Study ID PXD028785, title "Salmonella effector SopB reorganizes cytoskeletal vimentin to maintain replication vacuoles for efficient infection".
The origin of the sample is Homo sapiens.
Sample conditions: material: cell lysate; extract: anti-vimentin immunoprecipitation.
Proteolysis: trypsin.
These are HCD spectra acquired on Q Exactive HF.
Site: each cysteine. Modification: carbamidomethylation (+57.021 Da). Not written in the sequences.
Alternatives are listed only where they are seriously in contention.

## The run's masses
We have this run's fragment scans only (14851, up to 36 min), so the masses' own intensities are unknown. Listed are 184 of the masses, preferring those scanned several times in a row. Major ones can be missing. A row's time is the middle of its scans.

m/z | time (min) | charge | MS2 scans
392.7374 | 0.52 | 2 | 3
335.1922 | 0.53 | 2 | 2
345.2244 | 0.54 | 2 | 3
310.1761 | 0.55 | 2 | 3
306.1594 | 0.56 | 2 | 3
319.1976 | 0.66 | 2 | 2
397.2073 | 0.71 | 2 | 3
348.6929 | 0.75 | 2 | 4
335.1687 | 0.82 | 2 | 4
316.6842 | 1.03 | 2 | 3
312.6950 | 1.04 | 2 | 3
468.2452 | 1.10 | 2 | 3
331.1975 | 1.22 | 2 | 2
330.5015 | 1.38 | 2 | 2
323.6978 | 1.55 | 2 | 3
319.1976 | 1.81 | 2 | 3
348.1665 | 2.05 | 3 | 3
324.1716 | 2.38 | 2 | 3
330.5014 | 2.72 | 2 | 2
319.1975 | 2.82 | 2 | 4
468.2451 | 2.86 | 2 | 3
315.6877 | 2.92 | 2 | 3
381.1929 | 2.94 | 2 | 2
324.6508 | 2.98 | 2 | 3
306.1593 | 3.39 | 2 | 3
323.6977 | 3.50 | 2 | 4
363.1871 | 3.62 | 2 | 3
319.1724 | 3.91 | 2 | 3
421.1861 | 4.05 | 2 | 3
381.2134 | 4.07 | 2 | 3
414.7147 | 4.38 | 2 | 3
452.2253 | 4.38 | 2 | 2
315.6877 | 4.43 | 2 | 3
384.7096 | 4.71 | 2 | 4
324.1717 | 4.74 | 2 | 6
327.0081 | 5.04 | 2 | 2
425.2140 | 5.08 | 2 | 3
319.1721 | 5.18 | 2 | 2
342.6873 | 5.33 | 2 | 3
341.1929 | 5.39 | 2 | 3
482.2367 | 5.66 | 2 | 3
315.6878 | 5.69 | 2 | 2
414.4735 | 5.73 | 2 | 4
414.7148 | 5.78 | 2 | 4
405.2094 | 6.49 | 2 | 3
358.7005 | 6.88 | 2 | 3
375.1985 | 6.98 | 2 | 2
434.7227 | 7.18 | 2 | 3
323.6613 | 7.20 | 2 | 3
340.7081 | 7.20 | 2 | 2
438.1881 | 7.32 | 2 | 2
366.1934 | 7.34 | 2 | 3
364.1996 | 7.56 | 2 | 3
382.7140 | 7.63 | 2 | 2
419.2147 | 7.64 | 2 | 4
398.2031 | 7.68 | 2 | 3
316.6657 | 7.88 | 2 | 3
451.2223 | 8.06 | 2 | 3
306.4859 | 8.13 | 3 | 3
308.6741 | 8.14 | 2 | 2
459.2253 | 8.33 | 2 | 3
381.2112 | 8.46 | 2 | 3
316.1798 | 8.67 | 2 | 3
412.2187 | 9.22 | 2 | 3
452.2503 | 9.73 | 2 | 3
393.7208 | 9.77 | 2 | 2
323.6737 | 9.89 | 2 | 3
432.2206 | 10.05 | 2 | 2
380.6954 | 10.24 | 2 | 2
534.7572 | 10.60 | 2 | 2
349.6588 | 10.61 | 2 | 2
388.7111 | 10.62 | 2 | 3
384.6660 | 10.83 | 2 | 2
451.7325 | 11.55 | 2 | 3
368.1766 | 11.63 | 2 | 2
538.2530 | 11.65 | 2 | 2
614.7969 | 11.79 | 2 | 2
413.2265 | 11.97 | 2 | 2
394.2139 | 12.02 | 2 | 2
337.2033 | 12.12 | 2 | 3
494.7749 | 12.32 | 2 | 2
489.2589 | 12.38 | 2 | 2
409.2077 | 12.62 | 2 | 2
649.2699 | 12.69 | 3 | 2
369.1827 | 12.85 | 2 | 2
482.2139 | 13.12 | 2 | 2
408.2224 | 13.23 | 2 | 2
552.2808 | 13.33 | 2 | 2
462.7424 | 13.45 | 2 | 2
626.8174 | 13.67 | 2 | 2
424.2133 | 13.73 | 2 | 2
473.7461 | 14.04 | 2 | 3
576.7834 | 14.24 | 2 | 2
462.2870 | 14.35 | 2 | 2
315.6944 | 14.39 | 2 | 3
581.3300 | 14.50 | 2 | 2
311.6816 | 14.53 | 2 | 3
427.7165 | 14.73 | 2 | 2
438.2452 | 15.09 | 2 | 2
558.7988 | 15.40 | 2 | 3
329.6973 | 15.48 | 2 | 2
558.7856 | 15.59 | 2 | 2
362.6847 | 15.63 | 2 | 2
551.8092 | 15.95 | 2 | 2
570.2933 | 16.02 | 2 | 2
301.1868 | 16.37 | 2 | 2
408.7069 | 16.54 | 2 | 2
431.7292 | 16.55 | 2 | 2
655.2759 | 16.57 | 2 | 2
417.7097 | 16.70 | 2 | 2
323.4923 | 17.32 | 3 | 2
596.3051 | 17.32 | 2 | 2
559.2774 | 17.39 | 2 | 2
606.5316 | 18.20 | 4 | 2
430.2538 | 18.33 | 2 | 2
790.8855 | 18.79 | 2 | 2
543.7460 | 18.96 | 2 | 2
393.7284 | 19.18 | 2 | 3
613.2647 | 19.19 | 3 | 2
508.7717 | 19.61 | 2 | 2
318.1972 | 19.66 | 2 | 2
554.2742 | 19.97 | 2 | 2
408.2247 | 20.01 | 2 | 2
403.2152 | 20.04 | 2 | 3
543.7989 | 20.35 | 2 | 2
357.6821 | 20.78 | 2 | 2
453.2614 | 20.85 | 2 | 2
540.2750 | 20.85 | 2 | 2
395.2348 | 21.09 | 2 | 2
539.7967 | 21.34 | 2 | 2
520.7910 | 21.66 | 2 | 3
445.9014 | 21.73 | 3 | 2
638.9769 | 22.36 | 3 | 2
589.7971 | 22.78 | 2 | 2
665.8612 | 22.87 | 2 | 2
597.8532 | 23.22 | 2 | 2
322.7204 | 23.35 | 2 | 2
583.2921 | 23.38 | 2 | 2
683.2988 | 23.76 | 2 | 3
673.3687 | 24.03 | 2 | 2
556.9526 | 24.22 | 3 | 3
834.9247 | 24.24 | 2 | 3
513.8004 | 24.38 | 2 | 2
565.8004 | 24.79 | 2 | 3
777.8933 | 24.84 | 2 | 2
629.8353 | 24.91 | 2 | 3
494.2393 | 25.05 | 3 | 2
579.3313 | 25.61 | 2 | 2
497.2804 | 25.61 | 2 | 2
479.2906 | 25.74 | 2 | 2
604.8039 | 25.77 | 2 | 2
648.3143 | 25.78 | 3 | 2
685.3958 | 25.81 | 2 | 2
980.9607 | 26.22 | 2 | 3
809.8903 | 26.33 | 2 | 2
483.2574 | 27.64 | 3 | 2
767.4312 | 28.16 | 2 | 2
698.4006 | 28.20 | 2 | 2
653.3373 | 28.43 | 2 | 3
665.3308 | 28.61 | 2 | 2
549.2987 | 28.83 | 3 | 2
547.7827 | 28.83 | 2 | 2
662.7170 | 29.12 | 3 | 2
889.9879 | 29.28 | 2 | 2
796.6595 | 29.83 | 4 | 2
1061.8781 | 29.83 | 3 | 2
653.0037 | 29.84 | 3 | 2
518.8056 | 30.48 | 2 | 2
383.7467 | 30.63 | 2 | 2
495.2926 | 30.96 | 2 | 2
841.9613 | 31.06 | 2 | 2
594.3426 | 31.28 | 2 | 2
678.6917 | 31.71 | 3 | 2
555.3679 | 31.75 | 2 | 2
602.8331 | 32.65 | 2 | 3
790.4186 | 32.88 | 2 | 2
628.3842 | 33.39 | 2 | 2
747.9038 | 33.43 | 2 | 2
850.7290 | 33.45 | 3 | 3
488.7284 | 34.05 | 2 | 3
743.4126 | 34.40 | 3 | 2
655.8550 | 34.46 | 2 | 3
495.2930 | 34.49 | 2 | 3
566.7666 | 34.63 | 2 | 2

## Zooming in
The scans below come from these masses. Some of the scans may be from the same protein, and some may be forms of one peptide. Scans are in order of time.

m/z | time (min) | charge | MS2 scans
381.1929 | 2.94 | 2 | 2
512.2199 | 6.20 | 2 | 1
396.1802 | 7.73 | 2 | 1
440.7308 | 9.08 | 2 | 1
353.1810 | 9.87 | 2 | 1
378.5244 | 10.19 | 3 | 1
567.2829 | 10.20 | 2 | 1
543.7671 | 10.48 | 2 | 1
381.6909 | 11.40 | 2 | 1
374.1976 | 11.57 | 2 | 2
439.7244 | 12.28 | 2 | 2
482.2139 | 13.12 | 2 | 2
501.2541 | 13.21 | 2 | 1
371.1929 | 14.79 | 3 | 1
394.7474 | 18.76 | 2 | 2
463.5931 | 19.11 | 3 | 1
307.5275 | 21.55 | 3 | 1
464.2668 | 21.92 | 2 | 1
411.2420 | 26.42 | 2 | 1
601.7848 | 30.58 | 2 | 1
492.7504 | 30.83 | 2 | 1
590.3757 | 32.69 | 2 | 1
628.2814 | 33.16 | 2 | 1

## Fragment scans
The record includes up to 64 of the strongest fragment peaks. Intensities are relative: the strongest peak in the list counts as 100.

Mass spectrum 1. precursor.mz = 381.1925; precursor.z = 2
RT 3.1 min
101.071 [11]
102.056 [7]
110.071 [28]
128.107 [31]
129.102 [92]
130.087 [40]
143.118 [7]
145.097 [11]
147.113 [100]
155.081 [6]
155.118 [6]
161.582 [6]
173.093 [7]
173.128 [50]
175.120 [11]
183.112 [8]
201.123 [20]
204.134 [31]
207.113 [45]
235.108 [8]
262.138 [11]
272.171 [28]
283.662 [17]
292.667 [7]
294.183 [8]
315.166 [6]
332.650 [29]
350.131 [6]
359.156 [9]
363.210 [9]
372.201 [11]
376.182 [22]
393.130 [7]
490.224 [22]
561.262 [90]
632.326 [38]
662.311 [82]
Suggested sequence: VTANNDK [confident]
Assignments: 147.11 -> y1, 262.14 -> y2, 376.18 -> y3, 490.22 -> y4, 561.26 -> y5, 662.31 -> y6, 201.12 -> b2, 129.10 -> y1-H2O, 130.09 -> y1-NH3, 359.16 -> y3-NH3, 183.11 -> b2-H2O, 173.13 -> a2, 145.10 -> internal TA-CO, 155.08 -> internal TA-H2O, 173.09 -> internal TA

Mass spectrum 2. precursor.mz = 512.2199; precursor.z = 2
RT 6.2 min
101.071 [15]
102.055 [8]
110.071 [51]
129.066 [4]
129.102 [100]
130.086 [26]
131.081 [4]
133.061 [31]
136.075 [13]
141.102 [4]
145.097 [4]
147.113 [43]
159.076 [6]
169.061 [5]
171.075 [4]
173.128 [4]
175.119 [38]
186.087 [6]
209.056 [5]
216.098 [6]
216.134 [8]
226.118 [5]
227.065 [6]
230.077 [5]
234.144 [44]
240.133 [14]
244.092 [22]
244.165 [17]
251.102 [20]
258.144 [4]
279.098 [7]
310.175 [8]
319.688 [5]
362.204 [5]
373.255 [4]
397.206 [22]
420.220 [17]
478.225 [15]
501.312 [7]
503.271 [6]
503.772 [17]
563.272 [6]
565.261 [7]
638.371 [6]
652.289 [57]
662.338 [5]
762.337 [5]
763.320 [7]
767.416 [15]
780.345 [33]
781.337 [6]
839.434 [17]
Suggested sequence: DQQSSSSER [confident]
Assignments: 175.12 -> y1, 478.23 -> y4, 565.26 -> y5, 652.29 -> y6, 780.35 -> y7, 244.09 -> b2, 762.34 -> y7-H2O, 763.32 -> y7-NH3, 227.07 -> b2-NH3, 216.10 -> a2, 101.07 -> Imm-Q, 102.06 -> Imm-E

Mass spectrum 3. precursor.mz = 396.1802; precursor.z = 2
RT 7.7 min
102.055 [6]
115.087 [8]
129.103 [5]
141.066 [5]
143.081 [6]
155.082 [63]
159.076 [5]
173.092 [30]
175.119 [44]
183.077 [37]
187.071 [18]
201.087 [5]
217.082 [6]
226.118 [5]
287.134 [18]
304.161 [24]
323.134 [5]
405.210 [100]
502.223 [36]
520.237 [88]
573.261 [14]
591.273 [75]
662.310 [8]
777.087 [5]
Suggested sequence: EAADTER [confident]
Assignments: 175.12 -> y1, 304.16 -> y2, 405.21 -> y3, 520.24 -> y4, 591.27 -> y5, 662.31 -> y6, 201.09 -> b2, 287.13 -> y2-NH3, 502.22 -> y4-H2O, 573.26 -> y5-H2O, 183.08 -> b2-H2O, 102.06 -> a1, 173.09 -> a2, 115.09 -> internal AA-CO, 143.08 -> internal AA, 159.08 -> internal AD-CO, 187.07 -> internal AD, 217.08 -> internal DT

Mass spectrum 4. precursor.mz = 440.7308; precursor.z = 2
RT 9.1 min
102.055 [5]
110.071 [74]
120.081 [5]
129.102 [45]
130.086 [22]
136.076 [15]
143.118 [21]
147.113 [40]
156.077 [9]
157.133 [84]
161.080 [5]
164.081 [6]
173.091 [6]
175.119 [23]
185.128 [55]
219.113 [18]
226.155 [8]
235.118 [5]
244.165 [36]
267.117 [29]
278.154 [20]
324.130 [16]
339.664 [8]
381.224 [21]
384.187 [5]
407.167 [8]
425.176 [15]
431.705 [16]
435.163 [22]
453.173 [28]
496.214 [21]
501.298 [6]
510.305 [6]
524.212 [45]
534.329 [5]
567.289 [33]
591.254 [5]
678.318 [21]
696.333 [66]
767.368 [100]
Suggested sequence: IAEGEHPK [confident]
Assignments: 147.11 -> y1, 244.17 -> y2, 381.22 -> y3, 567.29 -> y5, 696.33 -> y6, 767.37 -> y7, 384.19 -> y7(2+), 185.13 -> b2, 129.10 -> y1-H2O, 130.09 -> y1-NH3, 226.16 -> y2-H2O, 678.32 -> y6-H2O, 339.66 -> y6-H2O(2+), 157.13 -> a2, 235.12 -> internal HP, 324.13 -> internal GEH, 453.17 -> internal EGEH, 102.06 -> Imm-E, 110.07 -> Imm-H

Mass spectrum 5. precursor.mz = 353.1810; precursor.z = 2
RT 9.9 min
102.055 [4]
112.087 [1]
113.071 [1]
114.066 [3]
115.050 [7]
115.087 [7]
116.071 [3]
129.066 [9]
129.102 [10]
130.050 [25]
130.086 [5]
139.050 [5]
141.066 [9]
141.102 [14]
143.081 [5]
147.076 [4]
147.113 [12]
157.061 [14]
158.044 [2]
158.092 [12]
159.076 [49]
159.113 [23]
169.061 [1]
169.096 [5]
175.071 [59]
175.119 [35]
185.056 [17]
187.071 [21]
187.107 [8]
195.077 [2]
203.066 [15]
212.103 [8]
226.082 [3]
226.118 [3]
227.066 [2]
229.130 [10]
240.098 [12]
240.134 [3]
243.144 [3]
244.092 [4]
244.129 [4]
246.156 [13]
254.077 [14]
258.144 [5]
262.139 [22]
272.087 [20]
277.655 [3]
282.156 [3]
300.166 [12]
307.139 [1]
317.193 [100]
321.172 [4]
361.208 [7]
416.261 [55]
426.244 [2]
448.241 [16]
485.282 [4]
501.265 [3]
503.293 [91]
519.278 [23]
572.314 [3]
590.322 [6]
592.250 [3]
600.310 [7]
Suggested sequence: DSSVAAR [confident]
Assignments: 175.12 -> y1, 246.16 -> y2, 317.19 -> y3, 416.26 -> y4, 503.29 -> y5, 590.32 -> y6, 203.07 -> b2, 158.09 -> y1-NH3, 229.13 -> y2-NH3, 300.17 -> y3-NH3, 485.28 -> y5-H2O, 243.14 -> y5-H2O(2+), 572.31 -> y6-H2O, 185.06 -> b2-H2O, 272.09 -> b3-H2O, 175.07 -> a2, 115.09 -> internal AA-CO, 143.08 -> internal AA, 159.11 -> internal SV-CO, 169.10 -> internal SV-H2O, 187.11 -> internal SV, 240.13 -> internal SVA-H2O, 258.14 -> internal SVA, 112.09 -> Imm-R-NH3

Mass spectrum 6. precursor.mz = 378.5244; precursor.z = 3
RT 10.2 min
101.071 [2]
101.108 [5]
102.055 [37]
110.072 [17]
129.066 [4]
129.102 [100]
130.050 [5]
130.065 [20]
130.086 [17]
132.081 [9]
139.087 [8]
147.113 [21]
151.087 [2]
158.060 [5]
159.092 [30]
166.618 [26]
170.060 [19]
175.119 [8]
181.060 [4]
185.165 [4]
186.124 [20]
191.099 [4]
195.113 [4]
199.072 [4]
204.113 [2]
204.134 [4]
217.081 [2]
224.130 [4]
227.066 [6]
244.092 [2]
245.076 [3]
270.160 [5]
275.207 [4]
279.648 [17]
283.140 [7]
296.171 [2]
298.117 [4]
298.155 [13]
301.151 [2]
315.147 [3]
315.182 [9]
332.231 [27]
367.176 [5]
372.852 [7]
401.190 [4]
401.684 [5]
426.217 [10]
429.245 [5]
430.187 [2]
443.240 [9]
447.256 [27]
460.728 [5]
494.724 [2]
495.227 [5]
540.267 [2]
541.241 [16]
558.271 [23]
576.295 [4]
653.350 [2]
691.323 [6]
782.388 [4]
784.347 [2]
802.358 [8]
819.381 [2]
Suggested sequence: KWQDEDGKK [confident]
Assignments: 147.11 -> y1, 275.21 -> y2, 332.23 -> y3, 166.62 -> y3(2+), 447.26 -> y4, 224.13 -> y4(2+), 576.30 -> y5, 691.32 -> y6, 819.38 -> y7, 315.18 -> b2, 443.24 -> b3, 558.27 -> b4, 430.19 -> b7(2+), 129.10 -> y1-H2O, 130.09 -> y1-NH3, 429.25 -> y4-H2O, 279.65 -> y5-H2O(2+), 802.36 -> y7-NH3, 401.19 -> y7-H2O(2+), 401.68 -> y7-NH3(2+), 494.72 -> y8-NH3(2+), 298.16 -> b2-NH3, 426.22 -> b3-NH3, 540.27 -> b4-H2O, 541.24 -> b4-NH3, 101.11 -> a1, 372.85 -> parent-NH3(3+), 186.12 -> internal GK, 217.08 -> internal DE-CO, 227.07 -> internal DE-H2O, 244.09 -> internal QD, 245.08 -> internal DE, 301.15 -> internal DGK, 315.15 -> internal WQ, 101.07 -> Imm-Q, 102.06 -> Imm-E, 159.09 -> Imm-W

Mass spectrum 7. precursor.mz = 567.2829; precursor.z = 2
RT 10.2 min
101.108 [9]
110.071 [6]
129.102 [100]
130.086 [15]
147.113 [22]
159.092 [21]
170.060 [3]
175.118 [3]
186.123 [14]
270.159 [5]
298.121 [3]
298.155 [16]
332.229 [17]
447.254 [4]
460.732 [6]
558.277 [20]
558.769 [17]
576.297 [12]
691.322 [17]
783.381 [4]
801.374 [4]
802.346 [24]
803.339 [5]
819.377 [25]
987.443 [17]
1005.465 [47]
The same neutral mass as scan 6, in a different charge state and at about the same time. The peaks in common include that scan's b4, y1, y3, y4, y5, y6 and y7.
Suggested sequence: KWQDEDGKK [confident]
Assignments: 147.11 -> y1, 332.23 -> y3, 447.25 -> y4, 576.30 -> y5, 691.32 -> y6, 819.38 -> y7, 1005.47 -> y8, 558.28 -> b4, 802.35 -> b6, 987.44 -> b8, 129.10 -> y1-H2O, 130.09 -> y1-NH3, 801.37 -> y7-H2O, 298.16 -> b2-NH3, 101.11 -> a1, 558.77 -> parent-NH3(2+), 186.12 -> internal GK, 159.09 -> Imm-W

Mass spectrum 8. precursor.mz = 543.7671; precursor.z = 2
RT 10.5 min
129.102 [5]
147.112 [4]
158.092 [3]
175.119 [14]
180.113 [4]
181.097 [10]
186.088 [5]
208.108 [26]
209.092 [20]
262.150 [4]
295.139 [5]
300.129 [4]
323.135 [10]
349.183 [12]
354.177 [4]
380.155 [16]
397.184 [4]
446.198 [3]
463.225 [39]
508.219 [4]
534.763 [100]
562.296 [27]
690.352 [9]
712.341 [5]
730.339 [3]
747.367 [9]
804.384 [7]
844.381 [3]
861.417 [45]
Suggested sequence: QPGGGQVNSSR [confident]
Assignments: 175.12 -> y1, 262.15 -> y2, 349.18 -> y3, 463.23 -> y4, 562.30 -> y5, 690.35 -> y6, 747.37 -> y7, 861.42 -> y9, 397.18 -> b5, 158.09 -> y1-NH3, 446.20 -> y4-NH3, 208.11 -> b2-H2O, 209.09 -> b2-NH3, 323.14 -> b4-NH3, 380.16 -> b5-NH3, 508.22 -> b6-NH3, 534.76 -> parent-H2O(2+), 186.09 -> internal GQ, 300.13 -> internal GGGQ

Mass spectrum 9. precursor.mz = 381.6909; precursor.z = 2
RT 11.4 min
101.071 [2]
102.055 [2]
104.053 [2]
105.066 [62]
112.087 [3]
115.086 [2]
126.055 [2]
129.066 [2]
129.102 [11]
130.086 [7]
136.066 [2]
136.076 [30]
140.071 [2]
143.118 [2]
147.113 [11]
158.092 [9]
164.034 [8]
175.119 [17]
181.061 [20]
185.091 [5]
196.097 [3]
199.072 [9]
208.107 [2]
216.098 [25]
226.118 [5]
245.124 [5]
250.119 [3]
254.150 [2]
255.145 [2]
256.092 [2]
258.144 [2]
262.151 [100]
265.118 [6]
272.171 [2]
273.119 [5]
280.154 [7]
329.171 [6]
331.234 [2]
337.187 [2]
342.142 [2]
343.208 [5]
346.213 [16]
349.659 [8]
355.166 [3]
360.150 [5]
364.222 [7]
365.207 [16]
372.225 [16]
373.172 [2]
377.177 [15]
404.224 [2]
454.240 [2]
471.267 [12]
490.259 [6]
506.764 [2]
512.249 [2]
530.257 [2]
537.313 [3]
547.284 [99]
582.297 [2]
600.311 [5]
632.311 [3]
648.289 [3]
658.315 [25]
Suggested sequence: SQGLDSR [probable]
Assignments: 175.12 -> y1, 262.15 -> y2, 377.18 -> y3, 490.26 -> y4, 547.28 -> y5, 216.10 -> b2, 273.12 -> b3, 158.09 -> y1-NH3, 360.15 -> y3-NH3, 530.26 -> y5-NH3, 658.32 -> y6-NH3, 329.17 -> y6-H2O(2+), 199.07 -> b2-NH3, 256.09 -> b3-NH3, 245.12 -> a3, 373.17 -> internal GLDS, 101.07 -> Imm-Q, 112.09 -> Imm-R-NH3

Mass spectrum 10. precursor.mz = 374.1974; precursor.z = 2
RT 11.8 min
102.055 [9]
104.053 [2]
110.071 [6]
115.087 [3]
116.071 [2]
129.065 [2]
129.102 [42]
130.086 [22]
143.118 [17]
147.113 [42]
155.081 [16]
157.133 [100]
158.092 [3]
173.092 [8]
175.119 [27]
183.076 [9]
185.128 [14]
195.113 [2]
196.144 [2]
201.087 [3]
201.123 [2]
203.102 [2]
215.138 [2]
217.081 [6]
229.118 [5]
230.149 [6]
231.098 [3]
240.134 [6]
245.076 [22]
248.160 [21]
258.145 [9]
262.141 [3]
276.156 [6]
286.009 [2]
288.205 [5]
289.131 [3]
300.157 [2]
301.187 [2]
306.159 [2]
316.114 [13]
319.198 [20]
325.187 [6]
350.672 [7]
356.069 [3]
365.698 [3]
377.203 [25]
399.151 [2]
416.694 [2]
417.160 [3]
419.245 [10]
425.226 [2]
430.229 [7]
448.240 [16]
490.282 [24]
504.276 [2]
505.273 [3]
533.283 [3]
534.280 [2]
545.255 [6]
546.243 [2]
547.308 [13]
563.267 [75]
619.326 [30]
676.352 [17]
Suggested sequence: ALDEATK [confident]
Assignments: 147.11 -> y1, 248.16 -> y2, 319.20 -> y3, 448.24 -> y4, 563.27 -> y5, 676.35 -> y6, 185.13 -> b2, 300.16 -> b3, 129.10 -> y1-H2O, 130.09 -> y1-NH3, 230.15 -> y2-H2O, 301.19 -> y3-H2O, 430.23 -> y4-H2O, 545.26 -> y5-H2O, 546.24 -> y5-NH3, 157.13 -> a2, 155.08 -> internal AT-H2O, 173.09 -> internal AT, 183.08 -> internal EA-H2O, 201.09 -> internal EA, 201.12 -> internal LD-CO, 217.08 -> internal DE-CO, 229.12 -> internal LD, 245.08 -> internal DE, 316.11 -> internal DEA, 417.16 -> internal DEAT, 102.06 -> Imm-E

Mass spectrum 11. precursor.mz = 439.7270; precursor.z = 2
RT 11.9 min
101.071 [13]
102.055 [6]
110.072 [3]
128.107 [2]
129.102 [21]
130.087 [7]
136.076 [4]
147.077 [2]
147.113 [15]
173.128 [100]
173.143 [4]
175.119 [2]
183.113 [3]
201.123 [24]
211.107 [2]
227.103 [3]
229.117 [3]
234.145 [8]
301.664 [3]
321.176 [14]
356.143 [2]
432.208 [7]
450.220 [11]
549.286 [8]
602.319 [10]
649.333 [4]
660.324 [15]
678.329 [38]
Suggested sequence: TVEVESSK [confident]
Assignments: 147.11 -> y1, 234.15 -> y2, 321.18 -> y3, 450.22 -> y4, 549.29 -> y5, 678.33 -> y6, 201.12 -> b2, 129.10 -> y1-H2O, 130.09 -> y1-NH3, 432.21 -> y4-H2O, 660.32 -> y6-H2O, 183.11 -> b2-H2O, 173.13 -> a2, 211.11 -> internal VE-H2O, 229.12 -> internal VE, 102.06 -> Imm-E

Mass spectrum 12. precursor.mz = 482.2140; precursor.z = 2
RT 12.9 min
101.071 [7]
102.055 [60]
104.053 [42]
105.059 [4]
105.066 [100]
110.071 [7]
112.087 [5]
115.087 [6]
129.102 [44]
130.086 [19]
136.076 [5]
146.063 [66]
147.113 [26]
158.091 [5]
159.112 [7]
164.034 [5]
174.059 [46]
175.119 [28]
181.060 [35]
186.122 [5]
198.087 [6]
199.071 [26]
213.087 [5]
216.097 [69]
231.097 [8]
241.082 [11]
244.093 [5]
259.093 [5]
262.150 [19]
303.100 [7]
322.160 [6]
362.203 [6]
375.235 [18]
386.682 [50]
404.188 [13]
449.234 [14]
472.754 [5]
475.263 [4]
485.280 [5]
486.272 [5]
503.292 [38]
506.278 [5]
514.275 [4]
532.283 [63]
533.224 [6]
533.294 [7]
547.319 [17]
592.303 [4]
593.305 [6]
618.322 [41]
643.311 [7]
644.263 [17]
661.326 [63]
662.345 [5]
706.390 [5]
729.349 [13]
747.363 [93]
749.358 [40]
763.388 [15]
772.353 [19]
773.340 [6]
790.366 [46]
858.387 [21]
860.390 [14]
Suggested sequence: [Acetyl]-MEEGGRDK [confident]
Assignments: 147.11 -> y1, 475.26 -> y4, 532.28 -> y5, 661.33 -> y6, 790.37 -> y7, 174.06 -> b1, 303.10 -> b2, 129.10 -> y1-H2O, 130.09 -> y1-NH3, 514.28 -> y5-H2O, 643.31 -> y6-H2O, 322.16 -> y6-H2O(2+), 772.35 -> y7-H2O, 773.34 -> y7-NH3, 386.68 -> y7-H2O(2+), 146.06 -> a1, 244.09 -> internal EGG, 102.06 -> Imm-E, 104.05 -> Imm-M, 112.09 -> Imm-R-NH3

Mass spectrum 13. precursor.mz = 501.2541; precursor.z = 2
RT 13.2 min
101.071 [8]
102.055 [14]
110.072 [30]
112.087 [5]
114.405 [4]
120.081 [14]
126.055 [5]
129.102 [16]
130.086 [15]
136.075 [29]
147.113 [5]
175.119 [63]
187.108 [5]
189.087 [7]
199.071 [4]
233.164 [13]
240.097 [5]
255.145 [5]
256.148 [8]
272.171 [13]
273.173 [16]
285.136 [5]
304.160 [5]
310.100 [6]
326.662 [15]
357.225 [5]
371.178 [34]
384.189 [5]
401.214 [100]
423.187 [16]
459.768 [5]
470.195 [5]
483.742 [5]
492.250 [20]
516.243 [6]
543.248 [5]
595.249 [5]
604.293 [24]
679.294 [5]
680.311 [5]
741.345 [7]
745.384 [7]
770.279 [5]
Suggested sequence: RSLEDEPR [probable]
Assignments: 175.12 -> y1, 272.17 -> y2, 401.21 -> y3, 516.24 -> y4, 357.23 -> b3, 255.15 -> y2-NH3, 384.19 -> y3-NH3, 741.35 -> y6-NH3, 371.18 -> y6-NH3(2+), 492.25 -> parent-H2O(2+), 102.06 -> Imm-E, 112.09 -> Imm-R-NH3

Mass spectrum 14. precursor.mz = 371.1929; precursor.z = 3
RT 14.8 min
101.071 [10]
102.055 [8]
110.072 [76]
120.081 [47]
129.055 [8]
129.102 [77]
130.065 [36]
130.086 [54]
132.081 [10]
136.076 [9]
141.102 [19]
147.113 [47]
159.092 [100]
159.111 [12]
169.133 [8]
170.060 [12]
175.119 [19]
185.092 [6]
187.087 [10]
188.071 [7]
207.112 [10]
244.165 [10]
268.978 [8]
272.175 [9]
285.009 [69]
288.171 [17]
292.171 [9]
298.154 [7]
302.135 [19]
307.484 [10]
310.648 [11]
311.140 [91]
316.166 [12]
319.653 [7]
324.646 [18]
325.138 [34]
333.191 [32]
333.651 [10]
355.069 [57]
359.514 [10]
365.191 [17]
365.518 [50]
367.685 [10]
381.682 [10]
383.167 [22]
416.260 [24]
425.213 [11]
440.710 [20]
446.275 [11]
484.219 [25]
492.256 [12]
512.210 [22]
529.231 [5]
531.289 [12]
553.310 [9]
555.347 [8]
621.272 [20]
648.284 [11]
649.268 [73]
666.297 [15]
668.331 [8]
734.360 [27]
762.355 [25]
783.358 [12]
Suggested sequence: QDREHLWK [confident]
Assignments: 147.11 -> y1, 333.19 -> y2, 446.28 -> y3, 292.17 -> y4(2+), 492.26 -> y7(2+), 529.23 -> b4, 666.30 -> b5, 333.65 -> b5(2+), 129.10 -> y1-H2O, 130.09 -> y1-NH3, 316.17 -> y2-NH3, 383.17 -> b3-NH3, 512.21 -> b4-NH3, 648.28 -> b5-H2O, 649.27 -> b5-NH3, 324.65 -> b5-H2O(2+), 325.14 -> b5-NH3(2+), 762.36 -> b6-NH3, 381.68 -> b6-NH3(2+), 101.07 -> a1, 365.19 -> parent-H2O(3+), 365.52 -> parent-NH3(3+), 102.06 -> Imm-E, 110.07 -> Imm-H, 159.09 -> Imm-W

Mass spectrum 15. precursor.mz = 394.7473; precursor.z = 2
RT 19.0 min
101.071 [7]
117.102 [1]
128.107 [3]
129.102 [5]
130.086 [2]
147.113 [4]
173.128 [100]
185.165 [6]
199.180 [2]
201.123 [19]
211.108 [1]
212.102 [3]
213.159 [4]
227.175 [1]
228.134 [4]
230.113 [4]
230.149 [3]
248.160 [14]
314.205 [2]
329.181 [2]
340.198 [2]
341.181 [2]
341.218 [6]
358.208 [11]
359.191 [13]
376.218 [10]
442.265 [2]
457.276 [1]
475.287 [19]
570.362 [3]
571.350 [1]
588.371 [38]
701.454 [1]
Suggested sequence: SLLVQTK [confident]
Assignments: 147.11 -> y1, 248.16 -> y2, 376.22 -> y3, 475.29 -> y4, 588.37 -> y5, 701.45 -> y6, 201.12 -> b2, 314.21 -> b3, 129.10 -> y1-H2O, 130.09 -> y1-NH3, 230.15 -> y2-H2O, 358.21 -> y3-H2O, 359.19 -> y3-NH3, 457.28 -> y4-H2O, 570.36 -> y5-H2O, 571.35 -> y5-NH3, 173.13 -> a2, 185.17 -> internal LV-CO, 199.18 -> internal LL-CO, 212.10 -> internal QT-H2O, 213.16 -> internal LV, 227.18 -> internal LL, 228.13 -> internal VQ, 230.11 -> internal QT, 329.18 -> internal VQT, 341.22 -> internal LVQ, 442.27 -> internal LVQT, 101.07 -> Imm-Q

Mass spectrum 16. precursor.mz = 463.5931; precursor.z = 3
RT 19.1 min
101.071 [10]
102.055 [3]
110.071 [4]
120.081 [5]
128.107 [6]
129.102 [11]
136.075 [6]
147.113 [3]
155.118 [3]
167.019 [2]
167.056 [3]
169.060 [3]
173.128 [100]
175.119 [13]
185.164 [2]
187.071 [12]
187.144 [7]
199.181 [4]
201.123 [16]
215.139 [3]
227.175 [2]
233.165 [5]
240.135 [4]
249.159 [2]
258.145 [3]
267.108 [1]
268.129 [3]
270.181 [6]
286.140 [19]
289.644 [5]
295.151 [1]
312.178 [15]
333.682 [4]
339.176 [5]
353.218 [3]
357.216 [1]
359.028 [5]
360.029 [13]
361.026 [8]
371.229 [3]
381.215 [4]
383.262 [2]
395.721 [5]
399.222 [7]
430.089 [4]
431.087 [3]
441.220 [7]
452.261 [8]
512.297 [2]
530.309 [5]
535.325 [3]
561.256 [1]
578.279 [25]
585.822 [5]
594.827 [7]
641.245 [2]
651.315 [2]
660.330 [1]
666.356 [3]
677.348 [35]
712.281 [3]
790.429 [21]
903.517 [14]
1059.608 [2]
Suggested sequence: TVEGVLIVHEHR [confident]
Assignments: 175.12 -> y1, 312.18 -> y2, 441.22 -> y3, 578.28 -> y4, 289.64 -> y4(2+), 677.35 -> y5, 339.18 -> y5(2+), 790.43 -> y6, 395.72 -> y6(2+), 903.52 -> y7, 452.26 -> y7(2+), 1059.61 -> y9, 530.31 -> y9(2+), 594.83 -> y10(2+), 201.12 -> b2, 295.15 -> y2-NH3, 561.26 -> y4-NH3, 585.82 -> y10-H2O(2+), 173.13 -> a2, 169.06 -> internal EG-H2O, 187.07 -> internal EG, 199.18 -> internal LI-CO, 227.18 -> internal LI, 267.11 -> internal HE, 268.13 -> internal VEG-H2O, 270.18 -> internal GVL, 286.14 -> internal VEG, 383.26 -> internal GVLI, 399.22 -> internal EGVL, 102.06 -> Imm-E, 110.07 -> Imm-H

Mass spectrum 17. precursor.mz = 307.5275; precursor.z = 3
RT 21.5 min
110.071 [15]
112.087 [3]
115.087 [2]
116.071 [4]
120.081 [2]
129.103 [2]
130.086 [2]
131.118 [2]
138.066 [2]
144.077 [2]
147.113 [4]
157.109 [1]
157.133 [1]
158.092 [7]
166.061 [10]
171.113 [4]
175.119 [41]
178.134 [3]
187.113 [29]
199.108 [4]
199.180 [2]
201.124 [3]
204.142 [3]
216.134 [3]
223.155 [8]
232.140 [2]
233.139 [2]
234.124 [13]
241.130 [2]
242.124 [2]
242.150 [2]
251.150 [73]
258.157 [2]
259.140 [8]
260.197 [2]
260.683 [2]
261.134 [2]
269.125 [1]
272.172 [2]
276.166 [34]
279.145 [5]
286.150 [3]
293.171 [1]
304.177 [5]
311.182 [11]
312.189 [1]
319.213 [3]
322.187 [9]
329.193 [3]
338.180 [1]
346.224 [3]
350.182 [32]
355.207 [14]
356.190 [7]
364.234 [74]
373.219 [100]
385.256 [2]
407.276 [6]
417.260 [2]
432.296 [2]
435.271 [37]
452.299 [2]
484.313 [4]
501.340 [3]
Suggested sequence: LHLAIPTR [confident]
Assignments: 175.12 -> y1, 276.17 -> y2, 373.22 -> y3, 187.11 -> y3(2+), 251.15 -> b2, 364.23 -> b3, 435.27 -> b4, 157.11 -> y1-H2O, 158.09 -> y1-NH3, 258.16 -> y2-H2O, 259.14 -> y2-NH3, 355.21 -> y3-H2O, 356.19 -> y3-NH3, 233.14 -> b2-H2O, 346.22 -> b3-H2O, 417.26 -> b4-H2O, 223.16 -> a2, 407.28 -> a4, 171.11 -> internal PT-CO, 199.11 -> internal PT, 312.19 -> internal IPT, 322.19 -> internal HLA, 110.07 -> Imm-H, 112.09 -> Imm-R-NH3

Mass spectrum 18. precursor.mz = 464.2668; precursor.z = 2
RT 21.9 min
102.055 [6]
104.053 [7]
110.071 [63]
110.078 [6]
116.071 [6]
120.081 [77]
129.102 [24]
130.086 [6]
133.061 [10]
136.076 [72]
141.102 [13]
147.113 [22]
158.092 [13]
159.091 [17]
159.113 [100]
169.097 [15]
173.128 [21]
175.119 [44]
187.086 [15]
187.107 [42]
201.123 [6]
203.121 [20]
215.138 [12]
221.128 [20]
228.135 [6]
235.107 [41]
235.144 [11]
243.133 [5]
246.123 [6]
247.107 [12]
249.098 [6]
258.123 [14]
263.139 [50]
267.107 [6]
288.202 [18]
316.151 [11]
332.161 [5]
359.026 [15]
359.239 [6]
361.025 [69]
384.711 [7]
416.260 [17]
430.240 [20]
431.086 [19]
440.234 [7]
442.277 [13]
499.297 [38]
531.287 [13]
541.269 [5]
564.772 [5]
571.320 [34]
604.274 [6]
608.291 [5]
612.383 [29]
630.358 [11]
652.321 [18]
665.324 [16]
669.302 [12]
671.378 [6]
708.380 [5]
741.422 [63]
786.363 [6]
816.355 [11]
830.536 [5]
Suggested sequence: SVELGPGLR [confident]
Assignments: 175.12 -> y1, 288.20 -> y2, 442.28 -> y4, 499.30 -> y5, 612.38 -> y6, 741.42 -> y7, 187.11 -> b2, 316.15 -> b3, 158.09 -> y1-NH3, 169.10 -> b2-H2O, 159.11 -> a2, 102.06 -> Imm-E

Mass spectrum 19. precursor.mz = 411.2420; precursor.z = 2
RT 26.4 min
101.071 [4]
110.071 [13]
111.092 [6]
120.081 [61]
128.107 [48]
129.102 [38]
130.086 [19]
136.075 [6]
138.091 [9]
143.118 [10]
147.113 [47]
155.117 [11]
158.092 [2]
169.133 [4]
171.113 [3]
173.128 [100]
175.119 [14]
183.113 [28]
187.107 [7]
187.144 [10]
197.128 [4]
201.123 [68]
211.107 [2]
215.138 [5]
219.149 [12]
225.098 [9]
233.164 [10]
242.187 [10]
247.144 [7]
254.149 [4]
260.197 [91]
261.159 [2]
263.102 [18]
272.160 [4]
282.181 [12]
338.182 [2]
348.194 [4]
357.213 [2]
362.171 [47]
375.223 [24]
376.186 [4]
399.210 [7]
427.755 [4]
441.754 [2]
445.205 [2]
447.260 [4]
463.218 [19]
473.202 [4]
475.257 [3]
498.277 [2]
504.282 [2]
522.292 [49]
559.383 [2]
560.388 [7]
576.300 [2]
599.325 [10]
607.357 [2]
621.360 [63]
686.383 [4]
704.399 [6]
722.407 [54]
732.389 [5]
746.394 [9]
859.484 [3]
Suggested sequence: VTVFDLK [confident]
Assignments: 147.11 -> y1, 260.20 -> y2, 375.22 -> y3, 522.29 -> y4, 621.36 -> y5, 722.41 -> y6, 201.12 -> b2, 447.26 -> b4, 129.10 -> y1-H2O, 130.09 -> y1-NH3, 242.19 -> y2-H2O, 357.21 -> y3-H2O, 504.28 -> y4-H2O, 704.40 -> y6-H2O, 183.11 -> b2-H2O, 282.18 -> b3-H2O, 173.13 -> a2, 219.15 -> internal VF-CO, 247.14 -> internal VF, 263.10 -> internal FD, 348.19 -> internal TVF, 362.17 -> internal VFD, 376.19 -> internal FDL, 463.22 -> internal TVFD, 475.26 -> internal VFDL, 120.08 -> Imm-F

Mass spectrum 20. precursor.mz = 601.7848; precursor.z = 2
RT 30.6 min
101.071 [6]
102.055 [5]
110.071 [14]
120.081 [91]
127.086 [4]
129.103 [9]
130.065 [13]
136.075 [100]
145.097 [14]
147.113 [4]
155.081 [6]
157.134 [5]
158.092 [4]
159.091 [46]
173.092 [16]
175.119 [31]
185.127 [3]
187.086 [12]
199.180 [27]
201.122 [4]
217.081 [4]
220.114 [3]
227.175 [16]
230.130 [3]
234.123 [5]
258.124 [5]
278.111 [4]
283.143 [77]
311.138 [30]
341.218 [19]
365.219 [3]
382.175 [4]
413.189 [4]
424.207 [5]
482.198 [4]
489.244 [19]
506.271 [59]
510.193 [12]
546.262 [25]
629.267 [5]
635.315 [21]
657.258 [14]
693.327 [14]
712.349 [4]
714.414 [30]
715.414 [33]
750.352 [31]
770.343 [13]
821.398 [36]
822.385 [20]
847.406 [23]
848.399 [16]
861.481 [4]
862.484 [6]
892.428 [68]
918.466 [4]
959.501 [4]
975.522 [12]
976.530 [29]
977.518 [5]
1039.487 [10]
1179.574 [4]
Suggested sequence: YFAWEPSFR [confident]
Assignments: 175.12 -> y1, 506.27 -> y4, 635.32 -> y5, 821.40 -> y6, 892.43 -> y7, 311.14 -> b2, 382.18 -> b3, 158.09 -> y1-NH3, 489.24 -> y4-NH3, 283.14 -> a2, 230.13 -> internal AW-CO, 258.12 -> internal AW, 102.06 -> Imm-E, 120.08 -> Imm-F, 136.08 -> Imm-Y, 159.09 -> Imm-W
Further peaks fit a co-eluting peptide: LLNFPTIVER/2 at m/z 601.35, with 227.18 -> b2, 341.22 -> b3, 714.41 -> y6, 861.48 -> y7, 975.52 -> y8

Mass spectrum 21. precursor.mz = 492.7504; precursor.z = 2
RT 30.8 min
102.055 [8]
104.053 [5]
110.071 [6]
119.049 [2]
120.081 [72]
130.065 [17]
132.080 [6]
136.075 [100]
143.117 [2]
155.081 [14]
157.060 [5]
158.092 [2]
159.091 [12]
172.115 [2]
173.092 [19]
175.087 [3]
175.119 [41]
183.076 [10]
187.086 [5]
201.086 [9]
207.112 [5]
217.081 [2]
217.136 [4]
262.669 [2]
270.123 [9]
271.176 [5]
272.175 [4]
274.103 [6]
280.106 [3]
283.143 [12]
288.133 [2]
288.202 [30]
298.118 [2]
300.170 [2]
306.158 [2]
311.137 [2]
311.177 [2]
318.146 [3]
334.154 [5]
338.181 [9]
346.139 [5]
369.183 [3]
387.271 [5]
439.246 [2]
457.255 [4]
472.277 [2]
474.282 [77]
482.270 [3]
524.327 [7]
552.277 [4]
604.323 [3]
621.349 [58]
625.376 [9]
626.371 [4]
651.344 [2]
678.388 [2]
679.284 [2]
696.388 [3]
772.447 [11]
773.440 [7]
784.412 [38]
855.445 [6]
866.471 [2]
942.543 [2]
Suggested sequence: EAYFWLR [confident]
Assignments: 175.12 -> y1, 288.20 -> y2, 474.28 -> y3, 621.35 -> y4, 311.18 -> y4(2+), 784.41 -> y5, 855.45 -> y6, 201.09 -> b2, 158.09 -> y1-NH3, 271.18 -> y2-NH3, 457.26 -> y3-NH3, 604.32 -> y4-NH3, 183.08 -> b2-H2O, 346.14 -> b3-H2O, 679.28 -> b5-H2O, 102.06 -> a1, 173.09 -> a2, 272.18 -> internal WL-CO, 283.14 -> internal YF-CO, 300.17 -> internal WL, 306.16 -> internal FW-CO, 311.14 -> internal YF, 334.15 -> internal FW, 120.08 -> Imm-F, 136.08 -> Imm-Y, 159.09 -> Imm-W
Further peaks fit a co-eluting peptide: EWTDGLFTHVLR/3 at m/z 491.92, with 387.27 -> y3, 524.33 -> y4, 625.38 -> y5, 772.45 -> y6, 942.54 -> y8

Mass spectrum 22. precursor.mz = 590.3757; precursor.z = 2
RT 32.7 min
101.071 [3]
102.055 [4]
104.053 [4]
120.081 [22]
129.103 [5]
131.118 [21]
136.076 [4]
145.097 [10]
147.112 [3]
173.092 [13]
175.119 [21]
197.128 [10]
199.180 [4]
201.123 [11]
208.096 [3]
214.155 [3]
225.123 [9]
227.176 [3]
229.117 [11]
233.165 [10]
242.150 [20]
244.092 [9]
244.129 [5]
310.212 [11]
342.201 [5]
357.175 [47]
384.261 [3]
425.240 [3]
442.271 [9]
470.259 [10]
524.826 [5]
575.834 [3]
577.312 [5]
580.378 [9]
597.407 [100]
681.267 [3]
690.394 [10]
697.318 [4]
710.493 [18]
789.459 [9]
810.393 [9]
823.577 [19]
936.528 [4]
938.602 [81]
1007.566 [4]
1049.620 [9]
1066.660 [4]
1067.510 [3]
Suggested sequence: IQDLIPVLLR [confident]
Assignments: 175.12 -> y1, 597.41 -> y5, 710.49 -> y6, 823.58 -> y7, 938.60 -> y8, 1066.66 -> y9, 242.15 -> b2, 357.18 -> b3, 470.26 -> b4, 384.26 -> y3-NH3, 580.38 -> y5-NH3, 524.83 -> y9-H2O(2+), 225.12 -> b2-NH3, 214.16 -> a2, 197.13 -> internal PV, 199.18 -> internal LI-CO, 201.12 -> internal DL-CO, 227.18 -> internal LI, 229.12 -> internal DL, 244.09 -> internal QD, 310.21 -> internal IPV, 342.20 -> internal DLI, 101.07 -> Imm-Q

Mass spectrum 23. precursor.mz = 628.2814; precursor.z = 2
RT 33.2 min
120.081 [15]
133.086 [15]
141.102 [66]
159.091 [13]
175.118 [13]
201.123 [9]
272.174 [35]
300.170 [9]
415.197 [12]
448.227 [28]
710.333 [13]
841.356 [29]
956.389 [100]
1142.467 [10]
Suggested sequence: LWDMFDSWR [confident]
Assignments: 175.12 -> y1, 448.23 -> y3, 710.33 -> y5, 841.36 -> y6, 956.39 -> y7, 1142.47 -> y8, 300.17 -> b2, 415.20 -> b3, 272.17 -> a2, 120.08 -> Imm-F, 159.09 -> Imm-W

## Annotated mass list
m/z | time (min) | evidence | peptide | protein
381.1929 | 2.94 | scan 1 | VTANNDK | FLNA
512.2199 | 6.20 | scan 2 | DQQSSSSER | SRRM2
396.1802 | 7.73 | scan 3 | EAADTER | CKAP4
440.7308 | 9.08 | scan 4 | IAEGEHPK | STT3B
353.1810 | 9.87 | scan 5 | DSSVAAR | NUDT21
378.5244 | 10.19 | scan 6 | KWQDEDGKK | RPL3
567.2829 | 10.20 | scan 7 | KWQDEDGKK | RPL3
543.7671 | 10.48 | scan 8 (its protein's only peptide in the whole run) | QPGGGQVNSSR | ZFP36L1 (rests on one peptide)
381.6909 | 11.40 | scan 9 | SQGLDSR | CKAP4
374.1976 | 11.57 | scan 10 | ALDEATK | ACADM
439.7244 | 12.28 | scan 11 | TVEVESSK | KIFC3
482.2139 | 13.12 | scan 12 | [Acetyl]-MEEGGRDK | PSMD2
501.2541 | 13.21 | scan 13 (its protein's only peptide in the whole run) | RSLEDEPR | ADGRG6 (rests on one peptide)
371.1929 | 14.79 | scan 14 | QDREHLWK | POR
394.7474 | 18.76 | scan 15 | SLLVQTK | RPL3
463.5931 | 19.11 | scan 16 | TVEGVLIVHEHR | NUDT21
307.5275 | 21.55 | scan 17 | LHLAIPTR | GTPBP4
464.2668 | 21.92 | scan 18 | SVELGPGLR | KIFC3
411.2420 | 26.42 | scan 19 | VTVFDLK | PWP2
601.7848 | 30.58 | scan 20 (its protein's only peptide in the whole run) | YFAWEPSFR | ABCC2 (rests on one peptide)
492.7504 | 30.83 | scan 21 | EAYFWLR | STT3B
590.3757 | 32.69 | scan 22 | IQDLIPVLLR | COQ8B
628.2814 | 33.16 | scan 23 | LWDMFDSWR | PWP2

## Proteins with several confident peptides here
- Scans 3 and 9: 2 peptides of Cytoskeleton-associated protein 4 (CKAP4, Q07065). These scans cover residues 340-346 and 406-412 of its 602 residues.
- Scans 4 and 21: 2 peptides of Dolichyl-diphosphooligosaccharide--protein glycosyltransferase subunit STT3B (STT3B, Q8TCJ2). These scans cover residues 586-592 and 681-688 of its 826 residues.
- Scans 5 and 16: 2 peptides of Cleavage and polyadenylation specificity factor subunit 5 (NUDT21, O43809). These scans cover residues 57-63 and 79-90 of its 227 residues.
- Scans 6, 7 and 15: 2 peptides of Large ribosomal subunit protein uL3 (RPL3, P39023). These scans cover residues 136-144 and 350-356 of its 403 residues.
- Scans 11 and 18: 2 peptides of Kinesin-like protein KIFC3 (KIFC3, Q9BVG8). These scans cover residues 260-267 and 767-775 of its 833 residues.
- Scans 19 and 23: 2 peptides of Periodic tryptophan protein 2 homolog (PWP2, Q15269). These scans cover residues 37-43 and 527-535 of its 919 residues.